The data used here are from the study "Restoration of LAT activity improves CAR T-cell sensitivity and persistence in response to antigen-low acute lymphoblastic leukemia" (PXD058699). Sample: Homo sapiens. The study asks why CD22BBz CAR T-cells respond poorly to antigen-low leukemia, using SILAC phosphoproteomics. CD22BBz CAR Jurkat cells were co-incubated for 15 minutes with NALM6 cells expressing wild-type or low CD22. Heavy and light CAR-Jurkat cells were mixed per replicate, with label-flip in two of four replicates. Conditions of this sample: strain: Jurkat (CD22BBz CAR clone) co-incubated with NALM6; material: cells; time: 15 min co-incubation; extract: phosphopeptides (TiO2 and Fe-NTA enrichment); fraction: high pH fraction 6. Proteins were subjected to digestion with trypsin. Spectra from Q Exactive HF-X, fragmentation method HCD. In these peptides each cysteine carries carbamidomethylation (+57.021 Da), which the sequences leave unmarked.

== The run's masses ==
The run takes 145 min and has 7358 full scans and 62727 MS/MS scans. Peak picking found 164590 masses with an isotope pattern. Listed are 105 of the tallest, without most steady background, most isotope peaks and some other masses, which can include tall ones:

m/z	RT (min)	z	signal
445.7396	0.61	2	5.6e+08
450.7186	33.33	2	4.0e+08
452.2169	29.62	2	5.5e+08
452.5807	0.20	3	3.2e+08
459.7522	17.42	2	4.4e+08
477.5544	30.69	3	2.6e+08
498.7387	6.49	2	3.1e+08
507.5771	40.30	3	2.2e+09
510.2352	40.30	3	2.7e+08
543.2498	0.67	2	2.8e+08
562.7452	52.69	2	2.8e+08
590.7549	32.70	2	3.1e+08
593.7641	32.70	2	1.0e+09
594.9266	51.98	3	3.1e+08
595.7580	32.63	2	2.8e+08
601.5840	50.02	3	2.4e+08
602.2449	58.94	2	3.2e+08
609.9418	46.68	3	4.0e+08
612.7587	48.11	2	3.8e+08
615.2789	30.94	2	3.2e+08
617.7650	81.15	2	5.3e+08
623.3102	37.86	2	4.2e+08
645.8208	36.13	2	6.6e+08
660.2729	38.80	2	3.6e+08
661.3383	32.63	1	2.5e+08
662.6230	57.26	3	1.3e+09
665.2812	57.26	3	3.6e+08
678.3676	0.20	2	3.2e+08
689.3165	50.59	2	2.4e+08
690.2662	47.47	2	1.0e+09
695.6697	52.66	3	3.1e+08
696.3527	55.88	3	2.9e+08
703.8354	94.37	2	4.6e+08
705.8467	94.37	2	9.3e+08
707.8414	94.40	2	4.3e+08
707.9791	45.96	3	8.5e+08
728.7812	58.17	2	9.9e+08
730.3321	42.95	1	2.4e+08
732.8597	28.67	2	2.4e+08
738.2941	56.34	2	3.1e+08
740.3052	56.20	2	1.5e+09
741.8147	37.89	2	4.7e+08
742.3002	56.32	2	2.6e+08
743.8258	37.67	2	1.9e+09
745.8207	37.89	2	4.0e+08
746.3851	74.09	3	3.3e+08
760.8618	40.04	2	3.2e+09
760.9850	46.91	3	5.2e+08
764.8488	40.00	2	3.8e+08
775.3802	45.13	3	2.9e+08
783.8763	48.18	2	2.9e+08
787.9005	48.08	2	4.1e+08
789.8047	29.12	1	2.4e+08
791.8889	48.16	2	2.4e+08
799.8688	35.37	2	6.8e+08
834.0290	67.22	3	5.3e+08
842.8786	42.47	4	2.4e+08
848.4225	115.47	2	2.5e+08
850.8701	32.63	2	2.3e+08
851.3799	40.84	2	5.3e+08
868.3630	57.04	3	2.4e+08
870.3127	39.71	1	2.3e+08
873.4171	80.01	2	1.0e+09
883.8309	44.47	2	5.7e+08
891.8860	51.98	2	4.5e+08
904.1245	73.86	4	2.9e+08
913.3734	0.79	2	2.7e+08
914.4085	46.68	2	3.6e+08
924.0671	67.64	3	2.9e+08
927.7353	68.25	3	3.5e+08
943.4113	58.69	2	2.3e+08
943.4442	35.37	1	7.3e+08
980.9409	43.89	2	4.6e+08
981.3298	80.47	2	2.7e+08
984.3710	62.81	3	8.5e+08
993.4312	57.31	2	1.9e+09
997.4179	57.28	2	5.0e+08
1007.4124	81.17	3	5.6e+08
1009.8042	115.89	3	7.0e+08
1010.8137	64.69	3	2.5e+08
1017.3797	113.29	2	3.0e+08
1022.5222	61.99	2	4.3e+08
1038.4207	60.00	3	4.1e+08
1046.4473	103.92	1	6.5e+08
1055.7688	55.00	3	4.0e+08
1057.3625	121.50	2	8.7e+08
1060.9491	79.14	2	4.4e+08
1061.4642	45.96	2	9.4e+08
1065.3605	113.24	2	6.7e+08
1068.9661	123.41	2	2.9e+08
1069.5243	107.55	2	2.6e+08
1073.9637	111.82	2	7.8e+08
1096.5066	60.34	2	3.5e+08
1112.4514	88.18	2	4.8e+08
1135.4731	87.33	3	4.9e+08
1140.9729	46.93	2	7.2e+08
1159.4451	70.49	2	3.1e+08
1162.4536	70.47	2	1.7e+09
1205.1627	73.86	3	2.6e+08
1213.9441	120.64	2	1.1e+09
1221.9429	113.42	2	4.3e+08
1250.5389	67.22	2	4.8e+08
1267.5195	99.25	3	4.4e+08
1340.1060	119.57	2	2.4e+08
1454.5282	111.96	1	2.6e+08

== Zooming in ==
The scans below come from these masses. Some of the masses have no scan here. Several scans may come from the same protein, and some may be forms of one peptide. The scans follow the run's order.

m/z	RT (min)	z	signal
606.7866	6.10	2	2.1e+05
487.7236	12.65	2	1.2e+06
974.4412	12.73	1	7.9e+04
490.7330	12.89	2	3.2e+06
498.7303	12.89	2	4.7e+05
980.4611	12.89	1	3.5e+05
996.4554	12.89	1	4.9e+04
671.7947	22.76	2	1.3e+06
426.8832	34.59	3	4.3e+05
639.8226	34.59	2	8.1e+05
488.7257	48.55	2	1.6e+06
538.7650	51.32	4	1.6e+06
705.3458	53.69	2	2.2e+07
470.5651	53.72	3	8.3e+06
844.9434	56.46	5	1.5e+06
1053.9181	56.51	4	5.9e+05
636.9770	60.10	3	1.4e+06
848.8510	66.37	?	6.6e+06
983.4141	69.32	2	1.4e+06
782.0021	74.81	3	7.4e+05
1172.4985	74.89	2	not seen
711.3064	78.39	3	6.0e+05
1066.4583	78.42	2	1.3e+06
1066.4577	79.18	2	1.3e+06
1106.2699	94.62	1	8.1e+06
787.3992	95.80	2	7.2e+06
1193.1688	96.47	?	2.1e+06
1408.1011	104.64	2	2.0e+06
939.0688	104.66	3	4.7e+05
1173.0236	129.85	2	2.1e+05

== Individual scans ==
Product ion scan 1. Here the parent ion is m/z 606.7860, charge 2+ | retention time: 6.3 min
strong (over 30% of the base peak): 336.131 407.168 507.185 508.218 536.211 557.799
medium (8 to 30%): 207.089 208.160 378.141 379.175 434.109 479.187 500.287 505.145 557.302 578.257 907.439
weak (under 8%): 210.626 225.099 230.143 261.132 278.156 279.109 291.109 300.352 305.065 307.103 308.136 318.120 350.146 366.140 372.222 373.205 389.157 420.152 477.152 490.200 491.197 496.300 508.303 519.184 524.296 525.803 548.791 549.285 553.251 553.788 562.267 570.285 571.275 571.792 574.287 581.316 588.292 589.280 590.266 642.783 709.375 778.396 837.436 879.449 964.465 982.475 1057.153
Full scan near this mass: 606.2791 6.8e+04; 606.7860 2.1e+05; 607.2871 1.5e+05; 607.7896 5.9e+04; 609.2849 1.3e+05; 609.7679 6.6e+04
Candidate: DR[Label:13C(6)]FVGQS[Phospho]EGK[Label:2H(4)] (95%)
Interpreted peaks:
  208.160 y2
  278.156 b2
  524.296 b4
  581.316 b5
  709.375 b6
  837.436 y8-H3PO4
  500.287 y9-H3PO4 2+
  261.132 b2-NH3
  778.396 b7-H3PO4
  907.439 b8-H3PO4
  964.465 b9-H3PO4
  496.300 a4
  557.799 prec-H3PO4 2+

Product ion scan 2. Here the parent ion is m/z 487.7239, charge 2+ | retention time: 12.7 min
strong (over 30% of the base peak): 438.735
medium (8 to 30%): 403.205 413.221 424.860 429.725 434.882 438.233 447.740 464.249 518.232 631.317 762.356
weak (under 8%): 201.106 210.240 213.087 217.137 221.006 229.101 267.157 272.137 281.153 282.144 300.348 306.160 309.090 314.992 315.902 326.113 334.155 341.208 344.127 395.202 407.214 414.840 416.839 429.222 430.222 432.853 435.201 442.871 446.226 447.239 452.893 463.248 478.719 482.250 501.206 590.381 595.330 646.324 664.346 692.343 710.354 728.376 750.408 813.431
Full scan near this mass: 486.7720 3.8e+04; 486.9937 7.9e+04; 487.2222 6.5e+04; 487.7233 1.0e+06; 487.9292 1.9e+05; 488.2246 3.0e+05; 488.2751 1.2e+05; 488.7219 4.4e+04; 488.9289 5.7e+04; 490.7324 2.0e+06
Candidate: DPMIDNNR (99%)
Interpreted peaks:
  403.205 y3
  518.232 y4
  631.317 y5
  762.356 y6
  213.087 b2
  344.127 b3
  272.137 y2-NH3
  501.206 y4-NH3
  326.113 b3-H2O
  478.719 prec-H2O 2+

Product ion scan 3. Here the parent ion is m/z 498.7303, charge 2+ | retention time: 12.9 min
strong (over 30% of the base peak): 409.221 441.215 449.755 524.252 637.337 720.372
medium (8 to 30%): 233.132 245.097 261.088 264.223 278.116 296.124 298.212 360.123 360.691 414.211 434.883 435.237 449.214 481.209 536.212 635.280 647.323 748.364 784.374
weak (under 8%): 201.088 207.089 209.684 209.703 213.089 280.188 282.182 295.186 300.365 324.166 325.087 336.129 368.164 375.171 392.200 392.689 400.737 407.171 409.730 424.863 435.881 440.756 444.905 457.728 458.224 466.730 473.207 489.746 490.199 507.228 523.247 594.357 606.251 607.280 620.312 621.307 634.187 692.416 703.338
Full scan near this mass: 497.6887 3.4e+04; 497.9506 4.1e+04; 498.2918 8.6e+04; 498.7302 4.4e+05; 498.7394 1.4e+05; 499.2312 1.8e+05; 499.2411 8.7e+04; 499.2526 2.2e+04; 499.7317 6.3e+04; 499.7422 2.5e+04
Candidate: DPM[Oxidation]IDNNR[Label:13C(6)] (99%)
Interpreted peaks:
  295.186 y2
  409.221 y3
  524.252 y4
  637.337 y5
  784.374 y6
  392.689 y6 2+
  441.215 y7 2+
  213.089 b2
  360.123 b3
  473.207 b4
  392.200 y3-NH3
  507.228 y4-NH3
  620.312 y5-NH3
  720.372 y6-CH4SO
  360.691 y6-CH4SO 2+
  296.124 b3-CH4SO
  466.730 prec-CH4SO 2+
  245.097 internal-PM[Oxidation]
  490.199 internal-M[Oxidation]IDN

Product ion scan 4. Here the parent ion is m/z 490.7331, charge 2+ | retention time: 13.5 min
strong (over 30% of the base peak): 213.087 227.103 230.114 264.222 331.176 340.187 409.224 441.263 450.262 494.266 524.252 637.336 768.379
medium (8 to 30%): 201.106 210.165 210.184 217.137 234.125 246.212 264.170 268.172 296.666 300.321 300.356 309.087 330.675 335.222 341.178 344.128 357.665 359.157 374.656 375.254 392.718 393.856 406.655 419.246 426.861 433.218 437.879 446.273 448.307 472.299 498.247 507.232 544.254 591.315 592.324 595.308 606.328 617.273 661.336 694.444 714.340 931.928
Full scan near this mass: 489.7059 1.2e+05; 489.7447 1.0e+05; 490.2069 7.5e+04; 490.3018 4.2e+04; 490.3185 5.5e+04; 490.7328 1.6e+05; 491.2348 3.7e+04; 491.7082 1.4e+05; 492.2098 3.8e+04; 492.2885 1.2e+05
Relative to scan 2, the neutral mass is about 6.02 Da heavier. The peaks in common include scan 2's b2 and b3. Shifted by that mass: scan 2's y3 to 409.224, y4 to 524.252, y5 to 637.336, y6 to 768.379.
Candidate: DPMIDNNR[Label:13C(6)] (99%)
Interpreted peaks:
  409.224 y3
  524.252 y4
  637.336 y5
  768.379 y6
  433.218 y7 2+
  213.087 b2
  344.128 b3

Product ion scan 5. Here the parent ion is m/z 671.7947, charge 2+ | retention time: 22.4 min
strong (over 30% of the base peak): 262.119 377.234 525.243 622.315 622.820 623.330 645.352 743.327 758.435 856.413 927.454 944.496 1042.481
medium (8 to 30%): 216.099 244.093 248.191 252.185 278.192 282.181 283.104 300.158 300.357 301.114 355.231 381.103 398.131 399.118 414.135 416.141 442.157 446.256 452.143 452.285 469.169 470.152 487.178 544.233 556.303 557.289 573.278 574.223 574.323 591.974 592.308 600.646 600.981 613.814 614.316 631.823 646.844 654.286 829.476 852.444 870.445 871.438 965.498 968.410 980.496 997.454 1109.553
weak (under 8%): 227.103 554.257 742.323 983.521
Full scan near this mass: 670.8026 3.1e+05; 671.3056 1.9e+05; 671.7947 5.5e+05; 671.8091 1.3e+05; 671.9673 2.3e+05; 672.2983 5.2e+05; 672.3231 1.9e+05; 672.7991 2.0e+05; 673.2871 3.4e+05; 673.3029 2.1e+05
Candidate: DGQDAIAQS[Phospho]PEK[Label:2H(4)] (99%)
Interpreted peaks:
  377.234 y3
  544.233 y4
  743.327 y6
  856.413 y7
  927.454 y8
  1042.481 y9
  301.114 b3
  416.141 b4
  487.178 b5
  446.256 y4-H3PO4
  574.323 y5-H3PO4
  645.352 y6-H3PO4
  758.435 y7-H3PO4
  829.476 y8-H3PO4
  944.496 y9-H3PO4
  283.104 b3-H2O
  398.131 b4-H2O
  399.118 b4-NH3
  469.169 b5-H2O
  470.152 b5-NH3
  216.099 internal-QD-CO
  227.103 internal-PE
  244.093 internal-QD
  300.158 internal-DAI

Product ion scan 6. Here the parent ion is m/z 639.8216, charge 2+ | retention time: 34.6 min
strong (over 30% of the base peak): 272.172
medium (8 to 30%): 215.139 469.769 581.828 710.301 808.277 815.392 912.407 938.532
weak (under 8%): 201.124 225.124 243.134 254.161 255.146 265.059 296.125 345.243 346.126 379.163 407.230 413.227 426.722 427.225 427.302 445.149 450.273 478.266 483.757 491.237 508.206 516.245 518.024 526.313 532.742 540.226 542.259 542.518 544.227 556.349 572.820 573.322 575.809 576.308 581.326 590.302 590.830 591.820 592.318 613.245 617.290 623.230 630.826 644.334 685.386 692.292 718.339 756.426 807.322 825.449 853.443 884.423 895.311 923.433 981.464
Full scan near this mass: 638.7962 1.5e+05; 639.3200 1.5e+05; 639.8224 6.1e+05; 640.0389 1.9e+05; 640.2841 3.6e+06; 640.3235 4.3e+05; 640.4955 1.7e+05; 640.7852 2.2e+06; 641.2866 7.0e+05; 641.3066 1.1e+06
Candidate: ELLS[Phospho]AEENK[Label:2H(4)]R[Label:13C(6)] (99%)
Interpreted peaks:
  427.302 y3
  556.349 y4
  685.386 y5
  756.426 y6
  923.433 y7
  243.134 b2
  825.449 y7-H3PO4
  413.227 y7-H3PO4 2+
  938.532 y8-H3PO4
  469.769 y8-H3PO4 2+
  526.313 y9-H3PO4 2+
  225.124 b2-H2O
  215.139 a2
  590.830 prec-H3PO4 2+
  630.826 prec-H2O 2+

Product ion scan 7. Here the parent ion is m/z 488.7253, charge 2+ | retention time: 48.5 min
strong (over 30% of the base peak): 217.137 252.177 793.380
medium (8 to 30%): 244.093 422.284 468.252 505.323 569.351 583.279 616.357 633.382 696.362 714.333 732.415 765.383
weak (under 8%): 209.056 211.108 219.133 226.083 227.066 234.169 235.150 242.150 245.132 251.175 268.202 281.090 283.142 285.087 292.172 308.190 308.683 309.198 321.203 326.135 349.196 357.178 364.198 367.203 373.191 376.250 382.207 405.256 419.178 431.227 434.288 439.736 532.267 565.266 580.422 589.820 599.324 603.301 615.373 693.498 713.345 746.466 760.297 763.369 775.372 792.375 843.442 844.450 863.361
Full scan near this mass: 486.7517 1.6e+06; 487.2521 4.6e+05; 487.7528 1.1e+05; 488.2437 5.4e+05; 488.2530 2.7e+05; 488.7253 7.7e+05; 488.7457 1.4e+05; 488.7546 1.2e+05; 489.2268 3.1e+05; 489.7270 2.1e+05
Candidate: LS[Phospho]LDTDAR[Label:13C(6)] (99%)
Interpreted peaks:
  252.177 y2
  367.203 y3
  468.252 y4
  583.279 y5
  696.362 y6
  863.361 y7
  281.090 b2
  235.150 y2-NH3
  349.196 y3-H2O
  565.266 y5-H2O
  765.383 y7-H3PO4
  439.736 prec-H3PO4 2+

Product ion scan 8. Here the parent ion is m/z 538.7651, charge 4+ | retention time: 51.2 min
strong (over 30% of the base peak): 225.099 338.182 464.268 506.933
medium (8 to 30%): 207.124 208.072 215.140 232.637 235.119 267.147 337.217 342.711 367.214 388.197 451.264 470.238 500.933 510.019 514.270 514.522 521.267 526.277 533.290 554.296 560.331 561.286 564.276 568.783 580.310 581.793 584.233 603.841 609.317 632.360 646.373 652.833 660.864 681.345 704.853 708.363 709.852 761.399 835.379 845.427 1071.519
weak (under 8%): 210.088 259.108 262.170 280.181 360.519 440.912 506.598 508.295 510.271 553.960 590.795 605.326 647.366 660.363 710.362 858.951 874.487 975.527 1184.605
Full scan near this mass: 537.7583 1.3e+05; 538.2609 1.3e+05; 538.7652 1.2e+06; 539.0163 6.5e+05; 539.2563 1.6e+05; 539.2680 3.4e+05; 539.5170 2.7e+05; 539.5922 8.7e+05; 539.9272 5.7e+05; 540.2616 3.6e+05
Candidate: SHILEQHPHTLDLS[Phospho]PSEK[Label:2H(4)] (99%)
Interpreted peaks:
  280.181 y2
  367.214 y3
  464.268 y4
  232.637 y4 2+
  225.099 b2
  338.182 b3
  451.264 b4
  580.310 b5
  708.363 b6
  845.427 b7
  360.519 b9 3+
  590.795 b10 2+
  704.853 b12 2+
  470.238 b12 3+
  761.399 b13 2+
  262.170 y2-H2O
  533.290 y5-H3PO4
  267.147 y5-H3PO4 2+
  646.373 y6-H3PO4
  874.487 y8-H3PO4
  975.527 y9-H3PO4
  605.326 y11-H3PO4 2+
  858.951 y15-H3PO4 2+
  581.793 b10-H2O 2+
  514.270 prec-H3PO4 4+
  207.124 internal-HP-CO
  215.140 internal-TL
  235.119 internal-HP
  564.276 internal-PHTLD
  514.522 prec-H3PO4 4+ isotope

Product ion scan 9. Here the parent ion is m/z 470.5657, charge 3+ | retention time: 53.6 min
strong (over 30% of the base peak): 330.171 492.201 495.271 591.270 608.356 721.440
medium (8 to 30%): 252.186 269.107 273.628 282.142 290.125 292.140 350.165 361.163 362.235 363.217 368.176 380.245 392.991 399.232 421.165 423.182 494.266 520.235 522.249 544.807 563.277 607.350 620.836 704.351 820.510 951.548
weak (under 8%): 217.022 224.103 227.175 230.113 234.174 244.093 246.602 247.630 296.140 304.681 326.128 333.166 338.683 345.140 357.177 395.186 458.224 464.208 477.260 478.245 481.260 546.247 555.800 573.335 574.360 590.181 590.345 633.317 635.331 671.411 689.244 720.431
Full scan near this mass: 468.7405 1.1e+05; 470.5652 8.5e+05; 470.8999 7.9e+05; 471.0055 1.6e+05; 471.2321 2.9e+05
Candidate: S[Phospho]PGHMVILDQTK[Label:2H(4)] (99%)
Interpreted peaks:
  252.186 y2
  380.245 y3
  495.271 y4
  608.356 y5
  304.681 y5 2+
  721.440 y6
  820.510 y7
  951.548 y8
  544.807 y9 2+
  590.181 b5
  689.244 b6
  234.174 y2-H2O
  362.235 y3-H2O
  363.217 y3-NH3
  477.260 y4-H2O
  478.245 y4-NH3
  590.345 y5-H2O
  224.103 b3-H3PO4
  361.163 b4-H3PO4
  492.201 b5-H3PO4
  246.602 b5-H3PO4 2+
  591.270 b6-H3PO4
  296.140 b6-H3PO4 2+
  704.351 b7-H3PO4
  227.175 internal-IL
  230.113 internal-QT
  244.093 internal-DQ
  269.107 internal-HM
  292.140 internal-PGH
  326.128 internal-GHM
  345.140 internal-DQT
  357.177 internal-LDQ
  368.176 internal-HMV
  423.182 internal-PGHM
  458.224 internal-LDQT
  481.260 internal-HMVI
  522.249 internal-PGHMV
  635.331 internal-PGHMVI

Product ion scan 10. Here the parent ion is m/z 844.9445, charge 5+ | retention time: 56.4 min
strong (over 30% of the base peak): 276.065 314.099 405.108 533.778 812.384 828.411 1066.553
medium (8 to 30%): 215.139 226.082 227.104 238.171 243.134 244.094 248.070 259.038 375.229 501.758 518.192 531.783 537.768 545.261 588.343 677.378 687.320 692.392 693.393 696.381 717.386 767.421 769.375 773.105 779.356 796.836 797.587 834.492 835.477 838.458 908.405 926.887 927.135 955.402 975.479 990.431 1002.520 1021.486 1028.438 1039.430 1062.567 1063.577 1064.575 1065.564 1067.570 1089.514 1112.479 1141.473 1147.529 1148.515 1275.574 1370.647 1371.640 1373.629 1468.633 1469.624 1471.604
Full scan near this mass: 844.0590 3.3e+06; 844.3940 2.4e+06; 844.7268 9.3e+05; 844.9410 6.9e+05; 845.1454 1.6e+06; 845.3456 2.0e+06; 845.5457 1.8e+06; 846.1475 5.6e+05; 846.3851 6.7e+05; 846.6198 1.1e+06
Candidate: DCELENQEAHEQDGNDELK[Label:2H(4)]DS[Phospho]EEFGENEEENVHSK[Label:2H(4)] (90%)
Interpreted peaks:
  238.171 y2
  375.229 y3
  588.343 y5
  717.386 y6
  975.479 y8
  1089.514 y9
  545.261 y9 2+
  1275.574 y11
  276.065 b2
  405.108 b3
  518.192 b4
  828.411 y7-H2O
  1039.430 y17-NH3 2+
  248.070 a2

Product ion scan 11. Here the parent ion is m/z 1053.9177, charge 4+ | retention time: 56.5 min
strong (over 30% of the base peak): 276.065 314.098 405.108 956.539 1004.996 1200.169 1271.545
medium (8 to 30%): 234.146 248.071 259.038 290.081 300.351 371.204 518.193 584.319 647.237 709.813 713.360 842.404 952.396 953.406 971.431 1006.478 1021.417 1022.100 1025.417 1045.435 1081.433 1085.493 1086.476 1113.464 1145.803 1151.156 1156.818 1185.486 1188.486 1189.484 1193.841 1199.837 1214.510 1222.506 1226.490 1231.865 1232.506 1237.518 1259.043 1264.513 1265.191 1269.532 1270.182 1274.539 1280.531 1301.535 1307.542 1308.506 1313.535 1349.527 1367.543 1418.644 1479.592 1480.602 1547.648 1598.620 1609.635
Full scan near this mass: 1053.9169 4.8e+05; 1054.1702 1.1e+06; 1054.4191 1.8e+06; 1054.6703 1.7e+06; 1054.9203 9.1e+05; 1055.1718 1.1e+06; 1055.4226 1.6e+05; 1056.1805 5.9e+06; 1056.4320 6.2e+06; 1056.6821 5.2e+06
Compared with scan 10, this peptide measures about 8.04 Da lighter. The peaks in common include scan 10's b2, b3 and b4.
Candidate: DCELENQEAHEQDGNDELKDS[Phospho]EEFGENEEENVHSK (99%)
Interpreted peaks:
  234.146 y2
  371.204 y3
  584.319 y5
  713.360 y6
  842.404 y7
  971.431 y8
  1085.493 y9
  1214.510 y10
  1271.545 y11
  1418.644 y12
  709.813 y12 2+
  1547.648 y13
  1222.506 y20 2+
  1189.484 y30 3+
  1232.506 y31 3+
  1270.182 y32 3+
  276.065 b2
  405.108 b3
  518.193 b4
  647.237 b5
  1226.490 b10
  1598.620 b13
  1185.486 b20 2+
  1259.043 y22-H3PO4 2+
  248.071 a2
  290.081 internal-CE

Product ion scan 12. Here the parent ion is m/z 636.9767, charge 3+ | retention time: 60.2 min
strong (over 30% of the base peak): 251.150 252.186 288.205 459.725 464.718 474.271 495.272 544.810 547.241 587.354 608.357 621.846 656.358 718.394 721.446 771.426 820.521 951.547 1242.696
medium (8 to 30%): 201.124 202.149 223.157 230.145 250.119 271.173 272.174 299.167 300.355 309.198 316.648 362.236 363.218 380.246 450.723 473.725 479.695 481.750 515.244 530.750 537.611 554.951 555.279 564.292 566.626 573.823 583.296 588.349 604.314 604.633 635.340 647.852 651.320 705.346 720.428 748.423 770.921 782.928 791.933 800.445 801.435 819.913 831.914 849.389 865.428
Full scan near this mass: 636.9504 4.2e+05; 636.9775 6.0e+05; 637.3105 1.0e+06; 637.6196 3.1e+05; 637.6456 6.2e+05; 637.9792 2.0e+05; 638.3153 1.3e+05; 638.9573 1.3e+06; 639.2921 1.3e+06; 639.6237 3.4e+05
Relative to scan 9, this peptide measures about 499.23 Da heavier. The peaks in common include that scan's y2, y3, y4, y5, y6, y8 and y9 2+.
Candidate: ISS[Phospho]K[Label:2H(4)]S[Phospho]PGHMVILDQTK[Label:2H(4)] (70%); or IS[Phospho]SK[Label:2H(4)]S[Phospho]PGHMVILDQTK[Label:2H(4)] (25%)
Interpreted peaks, assuming the first:
  252.186 y2
  380.246 y3
  495.272 y4
  608.357 y5
  721.446 y6
  951.547 y8
  544.810 y9 2+
  1242.696 y11
  621.846 y11 2+
  705.346 y12 2+
  201.124 b2
  479.695 b8 2+
  362.236 y3-H2O
  363.218 y3-NH3
  656.358 y12-H3PO4 2+
  604.314 prec-H3PO4 3+
  635.340 internal-PGHMVI

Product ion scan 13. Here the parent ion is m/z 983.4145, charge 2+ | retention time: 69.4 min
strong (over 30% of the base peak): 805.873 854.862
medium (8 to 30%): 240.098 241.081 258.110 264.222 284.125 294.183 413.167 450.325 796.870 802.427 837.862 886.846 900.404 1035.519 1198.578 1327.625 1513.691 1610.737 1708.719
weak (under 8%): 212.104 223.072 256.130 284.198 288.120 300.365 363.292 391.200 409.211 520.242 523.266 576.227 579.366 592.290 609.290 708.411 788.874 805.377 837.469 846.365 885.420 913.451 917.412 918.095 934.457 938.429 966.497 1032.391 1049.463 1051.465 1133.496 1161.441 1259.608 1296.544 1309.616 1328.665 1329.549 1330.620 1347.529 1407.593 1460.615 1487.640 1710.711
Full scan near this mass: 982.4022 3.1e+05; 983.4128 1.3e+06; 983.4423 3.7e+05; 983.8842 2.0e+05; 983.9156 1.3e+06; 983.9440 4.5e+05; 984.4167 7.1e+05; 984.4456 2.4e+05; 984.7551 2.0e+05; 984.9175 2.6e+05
Candidate: EQPGEEYS[Phospho]EEEESVLK[Label:2H(4)] (99%)
Interpreted peaks:
  264.222 y2
  363.292 y3
  450.325 y4
  579.366 y5
  708.411 y6
  966.497 y8
  1133.496 y9
  1708.719 y14
  854.862 y14 2+
  258.110 b2
  1035.519 y9-H3PO4
  1198.578 y10-H3PO4
  1327.625 y11-H3PO4
  1407.593 y11-H2O
  1513.691 y13-H3PO4
  1610.737 y14-H3PO4
  805.873 y14-H3PO4 2+
  240.098 b2-H2O
  241.081 b2-NH3
  284.125 internal-PGE
  413.167 internal-PGEE

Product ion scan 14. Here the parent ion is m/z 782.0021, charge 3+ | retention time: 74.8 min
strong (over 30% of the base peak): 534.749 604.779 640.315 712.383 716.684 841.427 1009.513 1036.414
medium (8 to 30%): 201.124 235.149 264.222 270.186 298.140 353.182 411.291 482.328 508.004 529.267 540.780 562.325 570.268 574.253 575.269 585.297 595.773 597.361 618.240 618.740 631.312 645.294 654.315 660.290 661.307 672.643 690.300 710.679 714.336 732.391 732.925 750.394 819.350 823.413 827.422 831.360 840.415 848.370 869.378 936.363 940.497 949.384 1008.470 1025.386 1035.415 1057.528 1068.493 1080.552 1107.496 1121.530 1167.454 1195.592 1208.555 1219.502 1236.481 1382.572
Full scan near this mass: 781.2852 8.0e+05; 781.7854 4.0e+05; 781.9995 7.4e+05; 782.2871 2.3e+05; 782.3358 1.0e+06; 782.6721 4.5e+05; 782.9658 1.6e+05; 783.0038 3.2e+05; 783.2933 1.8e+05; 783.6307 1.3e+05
Candidate: K[Label:2H(4)]HEADELS[Phospho]GDAS[Phospho]VEDDAFIK[Label:2H(4)] (99%)
Interpreted peaks:
  264.222 y2
  411.291 y3
  482.328 y4
  597.361 y5
  712.383 y6
  841.427 y7
  940.497 y8
  1107.496 y9
  270.186 b2
  585.297 b5
  714.336 b6
  827.422 b7
  823.413 y7-H2O
  1009.513 y9-H3PO4
  1080.552 y10-H3PO4
  540.780 y10-H3PO4 2+
  1195.592 y11-H3PO4
  831.360 y15-H3PO4 2+
  1068.493 b10-H3PO4
  534.749 b10-H3PO4 2+
  1219.502 b11-H2O
  570.268 b11-H3PO4 2+

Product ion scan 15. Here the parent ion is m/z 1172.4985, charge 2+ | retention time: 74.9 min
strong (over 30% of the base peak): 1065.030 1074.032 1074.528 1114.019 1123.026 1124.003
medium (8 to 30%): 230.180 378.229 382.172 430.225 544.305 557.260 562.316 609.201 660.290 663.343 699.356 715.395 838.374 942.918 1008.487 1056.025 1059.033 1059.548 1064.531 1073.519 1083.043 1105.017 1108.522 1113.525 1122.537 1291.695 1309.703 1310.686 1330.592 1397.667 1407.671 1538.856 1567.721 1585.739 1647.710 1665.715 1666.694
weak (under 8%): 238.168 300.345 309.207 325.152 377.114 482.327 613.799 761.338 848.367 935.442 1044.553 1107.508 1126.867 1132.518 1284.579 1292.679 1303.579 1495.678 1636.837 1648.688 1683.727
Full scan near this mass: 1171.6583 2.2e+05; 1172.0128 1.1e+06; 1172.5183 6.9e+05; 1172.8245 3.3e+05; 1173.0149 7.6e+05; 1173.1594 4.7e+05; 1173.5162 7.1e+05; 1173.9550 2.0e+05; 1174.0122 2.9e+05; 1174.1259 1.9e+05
Candidate: K[Label:2H(4)]HEADELS[Phospho]GDAS[Phospho]VEDDAFIK[Label:2H(4)] (55%)
Interpreted peaks:
  482.327 y4
  1107.508 y9

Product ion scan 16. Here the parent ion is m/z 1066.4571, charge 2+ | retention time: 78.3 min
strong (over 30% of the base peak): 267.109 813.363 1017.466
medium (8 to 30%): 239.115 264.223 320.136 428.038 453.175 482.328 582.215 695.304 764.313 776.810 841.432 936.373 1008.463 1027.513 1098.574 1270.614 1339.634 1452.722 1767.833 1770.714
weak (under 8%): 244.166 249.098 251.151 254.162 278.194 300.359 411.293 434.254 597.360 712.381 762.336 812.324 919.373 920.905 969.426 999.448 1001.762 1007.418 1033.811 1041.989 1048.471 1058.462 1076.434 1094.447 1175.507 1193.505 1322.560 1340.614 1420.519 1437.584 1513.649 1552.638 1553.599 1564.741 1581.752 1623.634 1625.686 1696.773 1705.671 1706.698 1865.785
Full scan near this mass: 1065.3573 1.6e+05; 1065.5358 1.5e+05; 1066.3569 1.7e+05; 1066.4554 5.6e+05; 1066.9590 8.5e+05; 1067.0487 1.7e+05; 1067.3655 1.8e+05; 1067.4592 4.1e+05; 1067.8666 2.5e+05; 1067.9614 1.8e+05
Relative to scan 14, the neutral mass is about 212.08 Da lighter. Shared peaks include that scan's y2, y3, y4, y5, y6 and y7.
Candidate: HEADELS[Phospho]GDASVEDDAFIK[Label:2H(4)] (99%)
Interpreted peaks:
  264.223 y2
  411.293 y3
  482.328 y4
  597.360 y5
  712.381 y6
  841.432 y7
  1027.513 y9
  1098.574 y10
  1270.614 y12
  1437.584 y13
  1865.785 y17
  267.109 b2
  453.175 b4
  582.215 b5
  695.304 b6
  1420.519 b13
  1339.634 y13-H3PO4
  1452.722 y14-H3PO4
  1581.752 y15-H3PO4
  1696.773 y16-H3PO4
  1767.833 y17-H3PO4
  249.098 b2-H2O
  320.136 b3-H2O
  764.313 b7-H3PO4
  936.373 b9-H3PO4
  1007.418 b10-H3PO4
  1094.447 b11-H3PO4
  1193.505 b12-H3PO4
  1322.560 b13-H3PO4
  776.810 b15-H3PO4 2+
  1623.634 b16-H3PO4
  812.324 b16-H3PO4 2+
  1770.714 b17-H3PO4
  239.115 a2
  1017.466 prec-H3PO4 2+

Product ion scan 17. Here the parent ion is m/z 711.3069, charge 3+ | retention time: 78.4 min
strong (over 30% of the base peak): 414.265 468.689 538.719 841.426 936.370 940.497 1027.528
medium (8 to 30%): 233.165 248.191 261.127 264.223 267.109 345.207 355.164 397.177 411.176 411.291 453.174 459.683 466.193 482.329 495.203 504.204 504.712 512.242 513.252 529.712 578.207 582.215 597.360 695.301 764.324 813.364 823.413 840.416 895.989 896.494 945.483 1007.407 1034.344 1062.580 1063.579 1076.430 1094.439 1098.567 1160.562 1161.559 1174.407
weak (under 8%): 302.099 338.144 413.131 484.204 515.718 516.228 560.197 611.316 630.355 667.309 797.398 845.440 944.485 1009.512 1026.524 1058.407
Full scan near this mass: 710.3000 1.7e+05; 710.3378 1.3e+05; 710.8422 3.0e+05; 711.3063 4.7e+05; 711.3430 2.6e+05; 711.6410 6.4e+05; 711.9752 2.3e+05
The same neutral mass as scan 16, in a different charge state and at about the same time. Recurring here: scan 16's b6, y2, y3, y4, y5, y7, y9 and y10.
Candidate: HEADELS[Phospho]GDASVEDDAFIK[Label:2H(4)] (99%)
Interpreted peaks:
  264.223 y2
  411.291 y3
  482.329 y4
  597.360 y5
  841.426 y7
  940.497 y8
  1027.528 y9
  1098.567 y10
  267.109 b2
  338.144 b3
  453.174 b4
  582.215 b5
  695.301 b6
  1034.344 b9
  823.413 y7-H2O
  1009.512 y9-H2O
  764.324 b7-H3PO4
  411.176 b8-H3PO4 2+
  936.370 b9-H3PO4
  468.689 b9-H3PO4 2+
  1007.407 b10-H3PO4
  504.204 b10-H3PO4 2+
  1094.439 b11-H3PO4
  1174.407 b11-H2O
  667.309 a6
  302.099 internal-DDA

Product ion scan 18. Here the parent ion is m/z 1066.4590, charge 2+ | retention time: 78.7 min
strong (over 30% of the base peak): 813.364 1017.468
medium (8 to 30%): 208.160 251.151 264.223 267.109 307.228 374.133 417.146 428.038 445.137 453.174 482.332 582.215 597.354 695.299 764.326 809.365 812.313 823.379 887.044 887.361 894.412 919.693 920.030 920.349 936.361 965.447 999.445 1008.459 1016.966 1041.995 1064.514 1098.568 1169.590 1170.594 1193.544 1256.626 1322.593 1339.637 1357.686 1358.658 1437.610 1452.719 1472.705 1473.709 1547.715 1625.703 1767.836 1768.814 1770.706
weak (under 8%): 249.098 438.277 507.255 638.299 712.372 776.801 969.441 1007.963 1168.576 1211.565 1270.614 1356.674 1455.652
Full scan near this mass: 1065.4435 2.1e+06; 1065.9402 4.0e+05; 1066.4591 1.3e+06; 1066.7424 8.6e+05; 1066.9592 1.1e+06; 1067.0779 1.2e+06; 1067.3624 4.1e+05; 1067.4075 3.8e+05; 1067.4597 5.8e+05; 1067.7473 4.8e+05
Same precursor as scan 16 and at about the same time. Recurring here: that scan's b6, y2, y4, y5, y6, y10, y12 and y13.
Candidate: HEADELS[Phospho]GDASVEDDAFIK[Label:2H(4)] (99%)
Interpreted peaks:
  264.223 y2
  482.332 y4
  597.354 y5
  712.372 y6
  1098.568 y10
  1270.614 y12
  1437.610 y13
  267.109 b2
  453.174 b4
  582.215 b5
  695.299 b6
  1339.637 y13-H3PO4
  1452.719 y14-H3PO4
  1767.836 y17-H3PO4
  249.098 b2-H2O
  764.326 b7-H3PO4
  936.361 b9-H3PO4
  776.801 b15-H3PO4 2+
  812.313 b16-H3PO4 2+
  1770.706 b17-H3PO4
  1017.468 prec-H3PO4 2+

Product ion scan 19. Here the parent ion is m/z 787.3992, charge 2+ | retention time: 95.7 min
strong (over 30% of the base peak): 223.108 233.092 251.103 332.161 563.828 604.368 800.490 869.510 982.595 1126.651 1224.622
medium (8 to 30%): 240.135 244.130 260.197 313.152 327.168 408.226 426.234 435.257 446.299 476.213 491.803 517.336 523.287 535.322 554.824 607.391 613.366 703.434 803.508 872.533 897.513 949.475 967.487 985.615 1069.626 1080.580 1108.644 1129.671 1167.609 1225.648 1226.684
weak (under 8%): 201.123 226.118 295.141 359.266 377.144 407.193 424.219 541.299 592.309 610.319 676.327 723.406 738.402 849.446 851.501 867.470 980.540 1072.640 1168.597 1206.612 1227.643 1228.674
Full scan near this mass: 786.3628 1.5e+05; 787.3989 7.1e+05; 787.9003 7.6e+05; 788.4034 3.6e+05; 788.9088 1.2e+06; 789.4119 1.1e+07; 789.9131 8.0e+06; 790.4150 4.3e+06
Candidate: YSVGSLS[Phospho]PVSASVLK (99%)
Interpreted peaks:
  260.197 y2
  359.266 y3
  446.299 y4
  517.336 y5
  604.368 y6
  703.434 y7
  800.490 y8
  967.487 y9
  1080.580 y10
  1167.609 y11
  1224.622 y12
  251.103 b2
  407.193 b4
  869.510 y9-H3PO4
  949.475 y9-H2O
  435.257 y9-H3PO4 2+
  982.595 y10-H3PO4
  491.803 y10-H3PO4 2+
  1069.626 y11-H3PO4
  535.322 y11-H3PO4 2+
  1126.651 y12-H3PO4
  1206.612 y12-H2O
  563.828 y12-H3PO4 2+
  613.366 y13-H3PO4 2+
  233.092 b2-H2O
  332.161 b3-H2O
  476.213 b5-H2O
  676.327 b7-H3PO4
  223.108 a2
  201.123 internal-SL
  226.118 internal-SVG-H2O
  244.130 internal-SVG
  541.299 internal-PVSASV

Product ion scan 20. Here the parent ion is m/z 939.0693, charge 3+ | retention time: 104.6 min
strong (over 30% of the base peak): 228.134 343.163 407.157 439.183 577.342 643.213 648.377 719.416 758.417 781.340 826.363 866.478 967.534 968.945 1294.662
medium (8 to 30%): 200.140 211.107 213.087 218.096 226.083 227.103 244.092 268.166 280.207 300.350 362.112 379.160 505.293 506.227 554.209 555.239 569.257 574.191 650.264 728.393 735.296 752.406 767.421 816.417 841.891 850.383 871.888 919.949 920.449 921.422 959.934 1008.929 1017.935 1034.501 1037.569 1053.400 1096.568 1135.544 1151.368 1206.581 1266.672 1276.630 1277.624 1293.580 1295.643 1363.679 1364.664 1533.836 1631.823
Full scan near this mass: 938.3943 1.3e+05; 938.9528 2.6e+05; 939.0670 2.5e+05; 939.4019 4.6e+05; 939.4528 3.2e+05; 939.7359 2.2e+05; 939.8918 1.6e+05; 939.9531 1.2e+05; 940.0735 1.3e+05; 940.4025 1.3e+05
Candidate: NLDPDPEPPS[Phospho]PDS[Phospho]PTETFAAPAEVR[Label:13C(6)] (98%)
Interpreted peaks:
  280.207 y2
  577.342 y5
  648.377 y6
  719.416 y7
  866.478 y8
  967.534 y9
  1096.568 y10
  1294.662 y12
  1017.935 y18 2+
  228.134 b2
  343.163 b3
  555.239 b5
  781.340 b7
  1277.624 y12-NH3
  1363.679 y13-H3PO4
  871.888 y16-H3PO4 2+
  968.945 y18-H3PO4 2+
  1008.929 y18-H2O 2+
  211.107 b2-NH3
  200.140 a2
  213.087 internal-DP
  227.103 internal-PE
  362.112 internal-PPS[Phospho]
  439.183 internal-PDPE
  574.191 internal-PPS[Phospho]PD

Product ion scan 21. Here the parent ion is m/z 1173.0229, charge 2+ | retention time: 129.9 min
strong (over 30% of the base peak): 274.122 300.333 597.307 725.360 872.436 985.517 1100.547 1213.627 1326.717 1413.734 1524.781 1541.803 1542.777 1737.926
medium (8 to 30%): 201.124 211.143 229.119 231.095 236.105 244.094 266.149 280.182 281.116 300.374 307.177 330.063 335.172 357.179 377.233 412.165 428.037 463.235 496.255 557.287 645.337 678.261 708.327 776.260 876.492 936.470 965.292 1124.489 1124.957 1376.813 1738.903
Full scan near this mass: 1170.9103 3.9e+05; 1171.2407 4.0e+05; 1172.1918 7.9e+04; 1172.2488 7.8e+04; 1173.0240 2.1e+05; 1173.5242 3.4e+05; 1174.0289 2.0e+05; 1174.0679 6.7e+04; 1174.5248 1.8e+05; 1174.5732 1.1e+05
Candidate: ICS[Phospho]S[Phospho]PVQSLLDLFQTSEEK[Label:2H(4)] (99%)
Interpreted peaks:
  280.182 y2
  496.255 y4
  597.307 y5
  725.360 y6
  872.436 y7
  985.517 y8
  1100.547 y9
  1213.627 y10
  1326.717 y11
  1413.734 y12
  1541.803 y13
  1737.926 y15
  274.122 b2
  708.327 y6-NH3
  1524.781 y13-NH3
  201.124 internal-SL
  229.119 internal-LD

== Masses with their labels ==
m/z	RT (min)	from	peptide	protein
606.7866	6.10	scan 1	DR[Label:13C(6)]FVGQS[Phospho]EGK[Label:2H(4)]	SLTM
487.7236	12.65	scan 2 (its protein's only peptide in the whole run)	DPMIDNNR	PRMT5 (rests on one peptide)
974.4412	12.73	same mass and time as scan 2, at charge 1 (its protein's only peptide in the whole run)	DPMIDNNR	PRMT5 (rests on one peptide)
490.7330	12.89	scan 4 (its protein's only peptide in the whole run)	DPMIDNNR[Label:13C(6)]	PRMT5 (rests on one peptide)
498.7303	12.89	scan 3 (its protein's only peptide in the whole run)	DPM[Oxidation]IDNNR[Label:13C(6)]	PRMT5 (rests on one peptide)
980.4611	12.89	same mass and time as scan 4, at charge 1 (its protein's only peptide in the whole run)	DPMIDNNR[Label:13C(6)]	PRMT5 (rests on one peptide)
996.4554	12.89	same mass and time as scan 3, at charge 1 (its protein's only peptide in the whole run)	DPM[Oxidation]IDNNR[Label:13C(6)]	PRMT5 (rests on one peptide)
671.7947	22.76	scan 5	DGQDAIAQS[Phospho]PEK[Label:2H(4)]	SLTM
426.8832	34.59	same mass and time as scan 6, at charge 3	ELLS[Phospho]AEENK[Label:2H(4)]R[Label:13C(6)]	SLTM
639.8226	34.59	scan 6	ELLS[Phospho]AEENK[Label:2H(4)]R[Label:13C(6)]	SLTM
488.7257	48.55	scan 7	LS[Phospho]LDTDAR[Label:13C(6)]	SLTM
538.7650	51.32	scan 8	SHILEQHPHTLDLS[Phospho]PSEK[Label:2H(4)]	SPINDOC
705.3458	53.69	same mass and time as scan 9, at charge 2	S[Phospho]PGHMVILDQTK[Label:2H(4)]	SLTM
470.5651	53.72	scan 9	S[Phospho]PGHMVILDQTK[Label:2H(4)]	SLTM
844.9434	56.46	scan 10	DCELENQEAHEQDGNDELK[Label:2H(4)]DS[Phospho]EEFGENEEENVHSK[Label:2H(4)]	SLTM
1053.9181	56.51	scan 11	DCELENQEAHEQDGNDELKDS[Phospho]EEFGENEEENVHSK	SLTM
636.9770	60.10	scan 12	ISS[Phospho]K[Label:2H(4)]S[Phospho]PGHMVILDQTK[Label:2H(4)] (site uncertain)	SLTM
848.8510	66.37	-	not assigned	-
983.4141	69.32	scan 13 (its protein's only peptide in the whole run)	EQPGEEYS[Phospho]EEEESVLK[Label:2H(4)]	NEK1 (rests on one peptide)
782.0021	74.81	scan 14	K[Label:2H(4)]HEADELS[Phospho]GDAS[Phospho]VEDDAFIK[Label:2H(4)]	SLTM
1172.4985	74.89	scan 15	K[Label:2H(4)]HEADELS[Phospho]GDAS[Phospho]VEDDAFIK[Label:2H(4)] (uncertain)	SLTM, if the peptide is right
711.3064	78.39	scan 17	HEADELS[Phospho]GDASVEDDAFIK[Label:2H(4)]	SLTM
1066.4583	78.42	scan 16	HEADELS[Phospho]GDASVEDDAFIK[Label:2H(4)]	SLTM
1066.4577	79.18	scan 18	HEADELS[Phospho]GDASVEDDAFIK[Label:2H(4)]	SLTM
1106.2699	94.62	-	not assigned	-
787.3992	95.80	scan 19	YSVGSLS[Phospho]PVSASVLK	DBF4
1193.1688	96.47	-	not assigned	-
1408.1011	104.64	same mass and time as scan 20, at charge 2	NLDPDPEPPS[Phospho]PDS[Phospho]PTETFAAPAEVR[Label:13C(6)]	SPINDOC
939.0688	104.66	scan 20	NLDPDPEPPS[Phospho]PDS[Phospho]PTETFAAPAEVR[Label:13C(6)]	SPINDOC
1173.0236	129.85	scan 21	ICS[Phospho]S[Phospho]PVQSLLDLFQTSEEK[Label:2H(4)]	DBF4

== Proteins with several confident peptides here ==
- Scans 1, 5, 6, 7, 9, 10, 11, 12, 14, 16, 17 and 18: 9 peptides of SAFB-like transcription modulator (SLTM, Q9NWH9). These scans cover residues 86-150, 281-292, 549-564, 747-754 and 794-803 of its 1034 residues. Scan 15 may belong here too.
- Scans 8 and 20: 2 peptides of Spindlin interactor and repressor of chromatin-binding protein (SPINDOC, Q9BUA3). These scans cover residues 108-125 and 239-263 of its 381 residues.
- Scans 19 and 21: 2 peptides of Protein DBF4 homolog A (DBF4, Q9UBU7). These scans cover residues 353-367 and 610-628 of its 674 residues.